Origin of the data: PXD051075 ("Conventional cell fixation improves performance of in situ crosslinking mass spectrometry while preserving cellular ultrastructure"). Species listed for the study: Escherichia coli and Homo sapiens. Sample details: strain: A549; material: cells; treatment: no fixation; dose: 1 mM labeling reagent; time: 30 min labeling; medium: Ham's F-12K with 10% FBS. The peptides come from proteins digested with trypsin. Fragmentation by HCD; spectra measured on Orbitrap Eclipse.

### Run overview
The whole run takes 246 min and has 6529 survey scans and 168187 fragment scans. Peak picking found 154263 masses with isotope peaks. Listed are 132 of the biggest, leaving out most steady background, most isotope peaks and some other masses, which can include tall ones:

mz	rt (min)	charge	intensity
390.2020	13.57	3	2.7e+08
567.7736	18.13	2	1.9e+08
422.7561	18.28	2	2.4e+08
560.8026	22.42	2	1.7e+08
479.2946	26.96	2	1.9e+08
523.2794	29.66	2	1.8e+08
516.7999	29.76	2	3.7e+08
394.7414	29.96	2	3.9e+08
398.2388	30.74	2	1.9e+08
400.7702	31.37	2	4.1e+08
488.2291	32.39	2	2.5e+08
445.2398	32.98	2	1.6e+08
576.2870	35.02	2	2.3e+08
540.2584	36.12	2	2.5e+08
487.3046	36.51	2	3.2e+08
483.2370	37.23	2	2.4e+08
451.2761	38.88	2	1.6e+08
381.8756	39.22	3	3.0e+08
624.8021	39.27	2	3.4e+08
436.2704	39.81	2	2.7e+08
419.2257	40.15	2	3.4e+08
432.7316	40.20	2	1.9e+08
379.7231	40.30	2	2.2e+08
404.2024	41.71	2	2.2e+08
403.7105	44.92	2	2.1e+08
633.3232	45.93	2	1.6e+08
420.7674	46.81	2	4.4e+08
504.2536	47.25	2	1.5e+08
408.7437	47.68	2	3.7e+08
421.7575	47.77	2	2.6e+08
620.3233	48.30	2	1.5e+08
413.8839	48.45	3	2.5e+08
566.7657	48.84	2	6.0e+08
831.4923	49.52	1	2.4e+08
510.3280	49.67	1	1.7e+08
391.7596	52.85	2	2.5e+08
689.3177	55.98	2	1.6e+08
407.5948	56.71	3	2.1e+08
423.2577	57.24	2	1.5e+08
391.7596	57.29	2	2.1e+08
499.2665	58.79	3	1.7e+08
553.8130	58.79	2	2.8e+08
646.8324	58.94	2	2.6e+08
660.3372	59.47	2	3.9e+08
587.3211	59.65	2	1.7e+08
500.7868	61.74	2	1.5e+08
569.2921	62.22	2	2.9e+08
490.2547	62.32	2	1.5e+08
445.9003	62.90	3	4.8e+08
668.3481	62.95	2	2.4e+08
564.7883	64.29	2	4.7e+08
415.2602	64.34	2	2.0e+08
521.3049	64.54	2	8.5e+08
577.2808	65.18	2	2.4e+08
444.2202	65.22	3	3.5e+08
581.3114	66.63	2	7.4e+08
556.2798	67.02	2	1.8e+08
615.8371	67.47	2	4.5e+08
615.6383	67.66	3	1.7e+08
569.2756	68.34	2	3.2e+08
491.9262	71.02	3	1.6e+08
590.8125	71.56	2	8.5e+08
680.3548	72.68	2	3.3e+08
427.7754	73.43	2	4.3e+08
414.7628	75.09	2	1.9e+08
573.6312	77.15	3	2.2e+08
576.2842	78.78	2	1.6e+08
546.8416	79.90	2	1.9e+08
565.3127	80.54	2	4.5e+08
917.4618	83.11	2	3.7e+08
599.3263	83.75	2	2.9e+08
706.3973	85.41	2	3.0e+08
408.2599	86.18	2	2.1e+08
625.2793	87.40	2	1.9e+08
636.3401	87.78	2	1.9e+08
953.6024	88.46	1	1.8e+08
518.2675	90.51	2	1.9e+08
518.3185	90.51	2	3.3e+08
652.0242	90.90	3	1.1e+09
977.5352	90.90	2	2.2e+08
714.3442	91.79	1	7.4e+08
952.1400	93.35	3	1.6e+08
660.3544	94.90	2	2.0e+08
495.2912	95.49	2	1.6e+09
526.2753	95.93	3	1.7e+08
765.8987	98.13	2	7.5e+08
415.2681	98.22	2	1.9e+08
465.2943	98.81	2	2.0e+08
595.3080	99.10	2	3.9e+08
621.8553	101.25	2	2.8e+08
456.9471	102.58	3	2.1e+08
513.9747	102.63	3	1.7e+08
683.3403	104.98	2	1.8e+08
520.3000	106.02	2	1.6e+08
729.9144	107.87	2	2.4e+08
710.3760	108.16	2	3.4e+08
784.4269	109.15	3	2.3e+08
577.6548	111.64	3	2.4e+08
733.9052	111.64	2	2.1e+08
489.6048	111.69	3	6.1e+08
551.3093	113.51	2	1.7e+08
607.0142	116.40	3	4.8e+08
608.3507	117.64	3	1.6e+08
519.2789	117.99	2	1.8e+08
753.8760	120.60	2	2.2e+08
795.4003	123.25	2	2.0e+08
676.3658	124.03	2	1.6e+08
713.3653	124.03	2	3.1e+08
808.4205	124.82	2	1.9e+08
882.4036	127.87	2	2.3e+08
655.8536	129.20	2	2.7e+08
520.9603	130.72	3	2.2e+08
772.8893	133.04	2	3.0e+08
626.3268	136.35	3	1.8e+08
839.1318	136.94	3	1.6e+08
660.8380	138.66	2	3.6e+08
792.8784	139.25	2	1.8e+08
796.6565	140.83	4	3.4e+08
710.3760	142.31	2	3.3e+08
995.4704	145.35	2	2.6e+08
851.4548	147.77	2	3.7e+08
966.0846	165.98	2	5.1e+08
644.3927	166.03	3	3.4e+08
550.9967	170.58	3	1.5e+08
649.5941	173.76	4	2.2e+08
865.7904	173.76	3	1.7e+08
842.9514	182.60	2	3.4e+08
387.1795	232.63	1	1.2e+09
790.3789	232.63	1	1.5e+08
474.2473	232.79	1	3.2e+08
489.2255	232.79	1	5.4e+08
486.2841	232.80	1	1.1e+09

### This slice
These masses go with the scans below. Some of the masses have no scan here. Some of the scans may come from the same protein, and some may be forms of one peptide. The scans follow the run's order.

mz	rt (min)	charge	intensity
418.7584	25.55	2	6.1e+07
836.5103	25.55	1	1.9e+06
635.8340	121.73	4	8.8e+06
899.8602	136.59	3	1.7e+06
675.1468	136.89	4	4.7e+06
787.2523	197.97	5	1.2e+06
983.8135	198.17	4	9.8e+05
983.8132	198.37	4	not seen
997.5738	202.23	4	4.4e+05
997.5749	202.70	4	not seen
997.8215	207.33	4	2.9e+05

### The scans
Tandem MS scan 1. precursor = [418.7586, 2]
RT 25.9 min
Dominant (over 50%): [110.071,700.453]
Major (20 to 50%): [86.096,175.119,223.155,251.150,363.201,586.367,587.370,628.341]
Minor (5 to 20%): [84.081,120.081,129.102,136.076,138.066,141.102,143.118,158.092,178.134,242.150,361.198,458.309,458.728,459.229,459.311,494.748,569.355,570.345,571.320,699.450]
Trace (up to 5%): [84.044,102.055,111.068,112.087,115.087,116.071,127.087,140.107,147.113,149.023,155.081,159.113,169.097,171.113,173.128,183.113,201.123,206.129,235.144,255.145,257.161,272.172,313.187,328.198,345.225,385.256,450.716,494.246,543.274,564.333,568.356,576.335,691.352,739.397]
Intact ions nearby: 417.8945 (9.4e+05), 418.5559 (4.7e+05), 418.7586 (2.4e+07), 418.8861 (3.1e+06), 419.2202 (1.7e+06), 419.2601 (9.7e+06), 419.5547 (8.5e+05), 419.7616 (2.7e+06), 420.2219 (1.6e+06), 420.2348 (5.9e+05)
Sequence: HLQLAVR
Certainty: secure, 99%
Annotated peaks:
imm(H) 110.071
a2+ 223.155
y1+ 175.119
b2+ 251.150
imm(L/I) 86.096
y5+ 586.367
int AV-CO 143.118
y6+ 699.450
int LQ 242.150
y4+ 458.309
y1-NH3+ 158.092
b3-H2O+ 361.198
int QLA 313.187
y2-NH3+ 257.161
imm(Q-NH3) 84.044
y3+ 345.225
int AV 171.113
imm(R-NH3) 112.087
y3-NH3+ 328.198

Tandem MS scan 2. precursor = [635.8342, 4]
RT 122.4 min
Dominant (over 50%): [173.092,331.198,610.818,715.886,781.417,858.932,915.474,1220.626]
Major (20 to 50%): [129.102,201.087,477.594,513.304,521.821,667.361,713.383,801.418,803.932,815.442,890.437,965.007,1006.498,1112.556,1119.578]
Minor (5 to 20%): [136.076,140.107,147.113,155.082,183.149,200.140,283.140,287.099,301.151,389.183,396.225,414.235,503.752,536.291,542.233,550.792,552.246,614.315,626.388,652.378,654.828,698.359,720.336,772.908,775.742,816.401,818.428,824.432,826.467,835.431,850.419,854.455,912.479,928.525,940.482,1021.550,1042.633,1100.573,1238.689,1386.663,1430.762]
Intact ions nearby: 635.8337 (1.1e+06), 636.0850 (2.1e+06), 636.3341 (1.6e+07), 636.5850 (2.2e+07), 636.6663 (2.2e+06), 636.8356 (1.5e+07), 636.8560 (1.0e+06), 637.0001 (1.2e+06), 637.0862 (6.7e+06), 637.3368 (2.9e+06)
Sequence: PYQYPALTPEQK[+56.0262]KELSDIAHR
Certainty: outside chance, 25%
Lower-ranked matches: PYQYPALTPEQKK[+56.0262]ELSDIAHR, outside chance, 10%
Same sequence; the site is what is uncertain.
Annotated peaks, assuming the first:
y13++ 803.932
b6+ 720.336
y13+++ 536.291
b4+ 552.246
imm(Y) 136.076
b3+ 389.183
y6+ 698.359
y8+ 940.482
b7-NH3+ 816.401
y14++ 854.455

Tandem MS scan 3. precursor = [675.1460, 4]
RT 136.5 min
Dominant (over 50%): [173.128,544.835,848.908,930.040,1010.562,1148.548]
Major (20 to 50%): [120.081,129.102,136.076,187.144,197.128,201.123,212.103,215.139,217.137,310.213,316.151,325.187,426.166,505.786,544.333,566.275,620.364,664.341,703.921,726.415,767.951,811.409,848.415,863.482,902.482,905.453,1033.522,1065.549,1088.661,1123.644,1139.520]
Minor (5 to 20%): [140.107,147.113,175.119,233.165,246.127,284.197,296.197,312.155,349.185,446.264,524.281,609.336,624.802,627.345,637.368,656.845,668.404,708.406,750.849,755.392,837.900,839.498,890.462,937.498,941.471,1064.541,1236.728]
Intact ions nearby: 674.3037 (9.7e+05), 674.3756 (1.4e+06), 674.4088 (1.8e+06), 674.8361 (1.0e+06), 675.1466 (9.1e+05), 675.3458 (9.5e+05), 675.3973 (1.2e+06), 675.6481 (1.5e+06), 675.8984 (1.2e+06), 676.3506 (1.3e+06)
Sequence: VTIAQGGVLPNIQAVLLPK[+56.0262]KTESHK
Certainty: outside chance, 20%
Lower-ranked matches: VTIAQGGVLPNIQAVLLPKK[+56.0262]TESHK, outside chance, 15%
Same sequence; the site is what is uncertain.
Annotated peaks, assuming the first:
a2+ 173.128
y8+ 1010.562
y16++ 930.040
b2+ 201.123
y8++ 505.786
y16+++ 620.364
y13++ 767.951
y12++ 703.921
b8+ 726.415
y1-H2O+ 129.102
y9+ 1123.644
int LPN 325.187
int VLP 310.213
int AVL 284.197
y10+ 1236.728
b9+ 839.498
b3-H2O+ 296.197
y1+ 147.113
b8-H2O+ 708.406
b7-H2O+ 609.336
y11++ 668.404
b7+ 627.345
int PNIQA 524.281

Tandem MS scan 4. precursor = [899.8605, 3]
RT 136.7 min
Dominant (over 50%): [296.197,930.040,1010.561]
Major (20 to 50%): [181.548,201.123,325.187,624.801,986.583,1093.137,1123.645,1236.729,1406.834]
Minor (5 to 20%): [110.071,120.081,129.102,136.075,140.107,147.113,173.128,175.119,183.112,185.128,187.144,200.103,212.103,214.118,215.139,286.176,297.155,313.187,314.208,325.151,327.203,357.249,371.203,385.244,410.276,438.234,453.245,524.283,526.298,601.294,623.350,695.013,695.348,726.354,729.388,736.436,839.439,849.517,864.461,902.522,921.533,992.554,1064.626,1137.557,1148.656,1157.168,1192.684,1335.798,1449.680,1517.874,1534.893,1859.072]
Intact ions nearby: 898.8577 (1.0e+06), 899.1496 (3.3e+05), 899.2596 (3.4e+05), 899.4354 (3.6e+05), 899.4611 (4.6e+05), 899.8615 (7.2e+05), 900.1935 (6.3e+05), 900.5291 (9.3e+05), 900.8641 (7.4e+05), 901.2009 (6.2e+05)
Sequence: VTIAQGGVLPNIQAVLLPK[+56.0262]KTESHK
Certainty: favoured, 80%
Lower-ranked matches: VTIAQGGVLPNIQAVLLPKK[+56.0262]TESHK, outside chance, 5%
Same sequence; the site is what is uncertain.
Annotated peaks, assuming the first:
y8+ 1010.561
b3-H2O+ 296.197
y16++ 930.040
y20++ 1093.137
y10+ 1236.729
y9+ 1123.645
b2+ 201.123
y17++ 986.583
y12+ 1406.834
int LPN 325.187
y16+ 1859.072
int PN 212.103
int PNIQ 453.245
b2-H2O+ 183.112
b4+ 385.244
y22++ 1192.684
y11+ 1335.798
y21-NH3++ 1148.656
y13+ 1534.893
a2+ 173.128
int PNIQAV 623.350
int AQ 200.103
y1-H2O+ 129.102
int PNIQA 524.283
b3+ 314.208
int TI 215.139
int TI-CO 187.144
y13-NH3+ 1517.874
y8-H2O+ 992.554
y5+ 601.294
int GGV 214.118
y19++ 1064.626
y21++ 1157.168
y3+ 371.203
y6+ 729.388
int IA 185.128
int IAQ 313.187
int TIA 286.176
int PK[+56.0262]K 410.276
imm(H) 110.071
int GGVL 327.203
y16-NH3++ 921.533
a4+ 357.249
y1+ 147.113

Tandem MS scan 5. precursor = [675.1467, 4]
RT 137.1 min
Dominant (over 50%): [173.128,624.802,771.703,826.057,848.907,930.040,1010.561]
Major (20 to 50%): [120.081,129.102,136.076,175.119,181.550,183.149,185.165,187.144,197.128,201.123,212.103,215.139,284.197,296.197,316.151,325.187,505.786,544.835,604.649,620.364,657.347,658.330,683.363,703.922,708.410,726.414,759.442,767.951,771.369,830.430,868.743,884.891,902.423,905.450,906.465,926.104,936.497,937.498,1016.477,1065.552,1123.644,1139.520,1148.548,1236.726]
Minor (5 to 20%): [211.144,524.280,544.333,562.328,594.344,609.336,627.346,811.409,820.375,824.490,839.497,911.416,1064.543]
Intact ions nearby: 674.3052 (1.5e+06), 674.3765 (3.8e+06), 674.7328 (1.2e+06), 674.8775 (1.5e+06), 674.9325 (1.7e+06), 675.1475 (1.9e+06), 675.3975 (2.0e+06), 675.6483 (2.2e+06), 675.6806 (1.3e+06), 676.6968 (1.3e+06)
Sequence: VTIAQGGVLPNIQAVLLPK[+56.0262]KTESHK
Certainty: outside chance, 20%
Lower-ranked matches: VTIAQGGVLPNIQAVLLPKK[+56.0262]TESHK, outside chance, 20%
Same sequence; the site is what is uncertain.
Annotated peaks, assuming the first:
y8+ 1010.561
a2+ 173.128
y16++ 930.040
y8++ 505.786
y12++ 703.922
y16+++ 620.364
b2+ 201.123
y13++ 767.951
b8+ 726.414
y9+ 1123.644
int LPN 325.187
int AVL 284.197
y1-H2O+ 129.102
y10+ 1236.726
b3-H2O+ 296.197
y13-NH3++ 759.442
b8-H2O+ 708.410
b7+ 627.346
int PNIQA 524.280
b7-H2O+ 609.336
b9+ 839.497
y14++ 824.490
y9++ 562.328

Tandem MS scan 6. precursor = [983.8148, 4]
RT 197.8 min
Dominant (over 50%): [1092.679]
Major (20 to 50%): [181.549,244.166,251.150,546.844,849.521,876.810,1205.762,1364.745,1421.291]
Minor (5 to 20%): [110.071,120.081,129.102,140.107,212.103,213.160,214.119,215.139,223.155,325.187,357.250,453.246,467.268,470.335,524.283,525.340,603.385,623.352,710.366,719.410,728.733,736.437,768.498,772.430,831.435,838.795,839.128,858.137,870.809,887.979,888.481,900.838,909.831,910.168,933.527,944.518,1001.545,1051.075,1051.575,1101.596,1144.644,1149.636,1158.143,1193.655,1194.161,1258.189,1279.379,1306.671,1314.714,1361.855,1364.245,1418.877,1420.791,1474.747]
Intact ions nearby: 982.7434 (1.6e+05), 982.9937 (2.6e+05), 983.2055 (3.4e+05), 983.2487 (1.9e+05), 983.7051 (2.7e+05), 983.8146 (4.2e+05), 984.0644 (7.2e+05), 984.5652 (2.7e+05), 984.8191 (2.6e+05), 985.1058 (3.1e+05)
Sequence: HLQLAVRN[+0.9840]DEELNKLLGGVTIAQGGVLPNIQAVLLPK
Certainty: probable, 85%
Annotated peaks:
y10+ 1092.679
y10++ 546.844
y2+ 244.166
y11+ 1205.762
b26++ M+1 1364.745
b2+ 251.150
b25+++ 876.810
b22++ M+1 1194.161
b23+++ M+1 839.128
y14+ 1418.877
y11++ 603.385
int PNIQAV 623.352
a2+ 223.155
b25++ 1314.714
b8++ 467.268
b26++ 1364.245
b26+++ M+1 910.168
b21++ 1158.143
int PNIQA 524.283
b8+ 933.527
b19++ M+1 1051.575
int LPN 325.187
b22++ 1193.655
b15++ M+1 888.481
int PN 212.103
int PNIQ 453.246
imm(H) 110.071
y7+ 768.498
b16++ 944.518
b14++ 831.435
b19++ 1051.075
b20++ 1101.596
y13+ 1361.855
b21-NH3++ 1149.636
b23+++ 838.795
int TI 215.139
b12++ 710.366
b26+++ 909.831
y1-H2O+ 129.102
y4+ 470.335
int GGV 214.119
b18++ 1001.545
y3+ 357.250
b15++ 887.979
int VL 213.160
b27++ 1420.791
b21+++ 772.430

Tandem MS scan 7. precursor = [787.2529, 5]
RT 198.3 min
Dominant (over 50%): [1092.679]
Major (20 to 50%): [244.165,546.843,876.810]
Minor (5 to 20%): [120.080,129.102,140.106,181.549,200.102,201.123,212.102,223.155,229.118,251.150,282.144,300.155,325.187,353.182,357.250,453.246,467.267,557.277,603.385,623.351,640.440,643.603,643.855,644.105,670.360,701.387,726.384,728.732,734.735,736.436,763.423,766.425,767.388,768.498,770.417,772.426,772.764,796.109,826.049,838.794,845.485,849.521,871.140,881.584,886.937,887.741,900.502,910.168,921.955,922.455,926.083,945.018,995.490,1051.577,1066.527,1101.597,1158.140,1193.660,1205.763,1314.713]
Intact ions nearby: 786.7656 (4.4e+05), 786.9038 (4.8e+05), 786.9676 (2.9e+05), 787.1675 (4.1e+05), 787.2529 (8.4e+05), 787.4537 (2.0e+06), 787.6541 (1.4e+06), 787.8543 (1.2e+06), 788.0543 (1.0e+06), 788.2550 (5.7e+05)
Same neutral mass as scan 6, in a different charge state and at about the same time. The peaks in common include scan 6's b25+++, y2+, y3+, y7+, y10+, y10++, y11+ and y11++.
Sequence: HLQLAVRN[+0.9840]DEELNKLLGGVTIAQGGVLPNIQAVLLPK
Certainty: uncertain, 60%
Lower-ranked matches: HLQLAVRNDEELN[+0.9840]KLLGGVTIAQGGVLPNIQAVLLPK, outside chance, 20%; HLQ[+0.9840]LAVRNDEELNKLLGGVTIAQGGVLPNIQAVLLPK, outside chance, 5%
Same sequence; the site is what is uncertain.
Annotated peaks, assuming the first:
y10+ 1092.679
y10++ 546.843
y2+ 244.165
b25+++ 876.810
int VT 201.123
b20+++ 734.735
y11++ 603.385
int PN 212.102
b2+ 251.150
b21+++ M+1 772.764
int LPN 325.187
y11+ 1205.763
y7+ 768.498
b25++ 1314.713
b22+++ 796.109
b23+++ 838.794
int PNIQAV 623.351
b8++ 467.267
int PNIQ 453.246
b21+++ 772.426
y6+ 640.440
b20++ 1101.597
b13++ 767.388
y3+ 357.250
y1-H2O+ 129.102
b22++ 1193.660
b21++ 1158.140
int AQ 200.102
y8+ 881.584
a2+ 223.155

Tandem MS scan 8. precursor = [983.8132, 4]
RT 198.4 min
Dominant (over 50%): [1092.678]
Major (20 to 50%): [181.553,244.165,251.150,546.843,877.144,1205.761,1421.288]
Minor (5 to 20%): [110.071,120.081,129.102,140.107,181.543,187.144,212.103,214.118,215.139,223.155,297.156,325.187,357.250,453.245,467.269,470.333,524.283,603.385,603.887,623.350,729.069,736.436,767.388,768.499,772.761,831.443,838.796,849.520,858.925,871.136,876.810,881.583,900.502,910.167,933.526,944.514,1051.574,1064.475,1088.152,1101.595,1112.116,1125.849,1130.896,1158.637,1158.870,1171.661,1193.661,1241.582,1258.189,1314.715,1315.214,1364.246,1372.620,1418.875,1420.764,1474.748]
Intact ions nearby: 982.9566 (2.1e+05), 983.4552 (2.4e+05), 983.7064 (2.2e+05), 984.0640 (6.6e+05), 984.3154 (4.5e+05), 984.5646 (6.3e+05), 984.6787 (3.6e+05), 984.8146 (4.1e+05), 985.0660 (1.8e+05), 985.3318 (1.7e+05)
Same precursor as scan 6. Recurring here: that scan's y3+, y4+, y7+, y10+, y10++, y11+, y11++ and y14+.
Sequence: HLQLAVRN[+0.9840]DEELNKLLGGVTIAQGGVLPNIQAVLLPK
Certainty: favoured, 70%
Lower-ranked matches: HLQLAVRNDEELN[+0.9840]KLLGGVTIAQGGVLPNIQAVLLPK, outside chance, 15%
Same sequence; the site is what is uncertain.
Annotated peaks, assuming the first:
y10+ 1092.678
y2+ 244.165
b25+++ M+1 877.144
y10++ 546.843
y11+ 1205.761
b2+ 251.150
b25++ M+1 1315.214
y14+ 1418.875
b26++ 1364.246
b22++ 1193.661
int PNIQAV 623.350
int PN 212.103
a2+ 223.155
int LPN 325.187
b23+++ 838.796
int PNIQ 453.245
b8++ 467.269
b20++ 1101.595
b25+++ 876.810
y3+ 357.250
int TI 215.139
b25++ 1314.715
y11++ M+1 603.887
b13++ 767.388
b14++ 831.443
b8+ 933.526
y7+ 768.499
y1-H2O+ 129.102
imm(H) 110.071
int PNIQA 524.283
int TI-CO 187.144
b16++ 944.514
y11++ 603.385
y8+ 881.583
y4+ 470.333
int GGV 214.118

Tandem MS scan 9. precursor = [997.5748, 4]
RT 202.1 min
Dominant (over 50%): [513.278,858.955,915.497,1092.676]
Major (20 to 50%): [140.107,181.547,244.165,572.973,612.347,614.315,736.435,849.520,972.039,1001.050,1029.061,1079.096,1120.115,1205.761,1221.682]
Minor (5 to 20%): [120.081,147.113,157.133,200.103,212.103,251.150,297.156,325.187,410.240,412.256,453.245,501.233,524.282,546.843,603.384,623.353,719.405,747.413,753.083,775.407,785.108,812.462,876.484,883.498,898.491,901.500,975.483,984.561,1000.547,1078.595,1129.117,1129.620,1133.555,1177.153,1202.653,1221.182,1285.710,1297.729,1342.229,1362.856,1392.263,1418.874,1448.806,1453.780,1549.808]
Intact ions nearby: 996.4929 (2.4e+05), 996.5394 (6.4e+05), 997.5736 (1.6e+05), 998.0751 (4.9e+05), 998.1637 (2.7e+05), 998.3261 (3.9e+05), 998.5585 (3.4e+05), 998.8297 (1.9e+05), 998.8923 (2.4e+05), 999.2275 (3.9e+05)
Sequence: HLQLAVRNDEELNK[+56.0262]LLGGVTIAQGGVLPNIQAVLLPK
Certainty: uncertain, 40%
Annotated peaks:
y10+ 1092.676
b15++ 915.497
b14++ 858.955
b16++ 972.039
y2+ 244.165
b20-H2O++ 1120.115
y11+ 1205.761
b19++ M+1 1079.096
b22++ M+1 1221.682
b14+++ 572.973
b18++ 1029.061
b17++ M+1 1001.050
b20++ M+1 1129.620
y10++ 546.843
b21-NH3++ 1177.153
y14+ 1418.874
int PNIQAV 623.353
y11++ 603.384
b2+ 251.150
b19++ 1078.595
b22++ 1221.182
b17++ 1000.547
int LPN 325.187
int PNIQ 453.245
b20++ 1129.117
b20+++ 753.083
b25++ 1342.229
int PNIQA 524.282
int PN 212.103
y1+ 147.113
int AQ 200.103
int LNK[+56.0262] 412.256
b19+++ 719.405

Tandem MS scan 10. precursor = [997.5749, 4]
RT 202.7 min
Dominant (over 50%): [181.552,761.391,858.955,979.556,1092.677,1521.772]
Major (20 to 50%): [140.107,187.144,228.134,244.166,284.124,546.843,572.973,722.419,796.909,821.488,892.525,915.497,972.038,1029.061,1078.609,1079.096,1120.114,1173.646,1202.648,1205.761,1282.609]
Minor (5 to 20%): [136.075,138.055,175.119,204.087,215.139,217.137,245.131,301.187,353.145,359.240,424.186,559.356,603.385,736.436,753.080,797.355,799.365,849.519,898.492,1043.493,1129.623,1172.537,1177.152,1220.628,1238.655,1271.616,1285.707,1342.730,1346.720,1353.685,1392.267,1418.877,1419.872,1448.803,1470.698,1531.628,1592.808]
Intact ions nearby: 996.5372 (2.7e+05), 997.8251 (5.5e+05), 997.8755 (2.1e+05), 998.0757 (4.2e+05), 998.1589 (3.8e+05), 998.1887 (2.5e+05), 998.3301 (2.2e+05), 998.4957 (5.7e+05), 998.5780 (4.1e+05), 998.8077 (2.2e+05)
Sequence: HLQLAVRNDEELNK[+56.0262]LLGGVTIAQGGVLPNIQAVLLPK
Certainty: outside chance, 35%
Annotated peaks:
y10+ 1092.677
b14++ 858.955
b15++ 915.497
y11+ 1205.761
b16++ 972.038
y2+ 244.166
b20-H2O++ 1120.114
b14+++ 572.973
b18++ 1029.061
y10++ 546.843
int LGG 228.134
y14+ M+1 1419.872
y14+ 1418.877
b20+++ 753.080
b21-NH3++ 1177.152
y11++ 603.385

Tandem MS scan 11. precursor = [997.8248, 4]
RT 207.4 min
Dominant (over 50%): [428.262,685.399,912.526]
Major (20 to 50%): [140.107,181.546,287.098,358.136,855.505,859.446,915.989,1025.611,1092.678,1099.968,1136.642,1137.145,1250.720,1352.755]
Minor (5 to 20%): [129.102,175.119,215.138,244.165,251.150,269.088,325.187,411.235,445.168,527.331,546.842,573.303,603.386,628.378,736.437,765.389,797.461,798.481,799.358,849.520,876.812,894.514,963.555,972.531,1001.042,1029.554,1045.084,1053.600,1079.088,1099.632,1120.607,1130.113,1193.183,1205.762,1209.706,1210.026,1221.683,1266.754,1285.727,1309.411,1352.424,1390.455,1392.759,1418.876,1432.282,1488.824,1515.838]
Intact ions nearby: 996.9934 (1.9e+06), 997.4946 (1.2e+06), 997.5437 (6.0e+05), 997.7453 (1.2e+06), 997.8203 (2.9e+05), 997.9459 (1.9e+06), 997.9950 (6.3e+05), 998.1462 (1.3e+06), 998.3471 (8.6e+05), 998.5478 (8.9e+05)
Sequence: HLQLAVRNDEELNK[+57.0215]LLGGVTIAQGGVLPNIQAVLLPK
Certainty: outside chance, 25%
Lower-ranked matches: HLQLAVRND[+57.0215]EELNKLLGGVTIAQGGVLPNIQAVLLPK, outside chance, 5%
Same sequence; the site is what is uncertain.
Annotated peaks, assuming the first:
y10+ 1092.678
b15++ 915.989
b14++ 859.446
y2+ 244.165
b16++ 972.531
b18++ 1029.554
b20-H2O++ 1120.607
y11+ 1205.762
b19++ 1079.088
b22++ 1221.683
y10++ 546.842
b2+ 251.150
y1-H2O+ 129.102
b23++ 1285.727
b14+++ 573.303
y14+ 1418.876
b17++ 1001.042
y11++ 603.386
y36++++ 963.555
b28-NH3++ 1488.824
int LPN 325.187

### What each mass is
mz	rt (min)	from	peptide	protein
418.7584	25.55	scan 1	HLQLAVR	H2AC21
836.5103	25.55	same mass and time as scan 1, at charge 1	HLQLAVR	H2AC21
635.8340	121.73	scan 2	PYQYPALTPEQK[+56.0262]KELSDIAHR (only a guess)	ALDOA, if the peptide is right
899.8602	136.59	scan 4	VTIAQGGVLPNIQAVLLPK[+56.0262]KTESHK (site uncertain)	H2AC21 (or a close relative)
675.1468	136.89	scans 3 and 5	VTIAQGGVLPNIQAVLLPK[+56.0262]KTESHK (only a guess)	H2AC21 (or a close relative), if the peptide is right
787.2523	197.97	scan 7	HLQLAVRN[+0.9840]DEELNKLLGGVTIAQGGVLPNIQAVLLPK (site uncertain)	H2AC21
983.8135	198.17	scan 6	HLQLAVRN[+0.9840]DEELNKLLGGVTIAQGGVLPNIQAVLLPK	H2AC21
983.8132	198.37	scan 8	HLQLAVRN[+0.9840]DEELNKLLGGVTIAQGGVLPNIQAVLLPK (site uncertain)	H2AC21
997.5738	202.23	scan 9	HLQLAVRNDEELNK[+56.0262]LLGGVTIAQGGVLPNIQAVLLPK (only a guess)	H2AC21, if the peptide is right
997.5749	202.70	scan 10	HLQLAVRNDEELNK[+56.0262]LLGGVTIAQGGVLPNIQAVLLPK (only a guess)	H2AC21, if the peptide is right
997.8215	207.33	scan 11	HLQLAVRNDEELNK[+57.0215]LLGGVTIAQGGVLPNIQAVLLPK (only a guess)	H2AC21, if the peptide is right

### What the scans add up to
- Scans 1, 4, 6, 7 and 8: 3 peptides of Histone H2A type 2-B (H2AC21, Q8IUE6). These scans cover residues 83-125 of its 130 residues. 1 of the peptides could also come from a close relative. Scans 3, 5, 9, 10 and 11 may belong here too.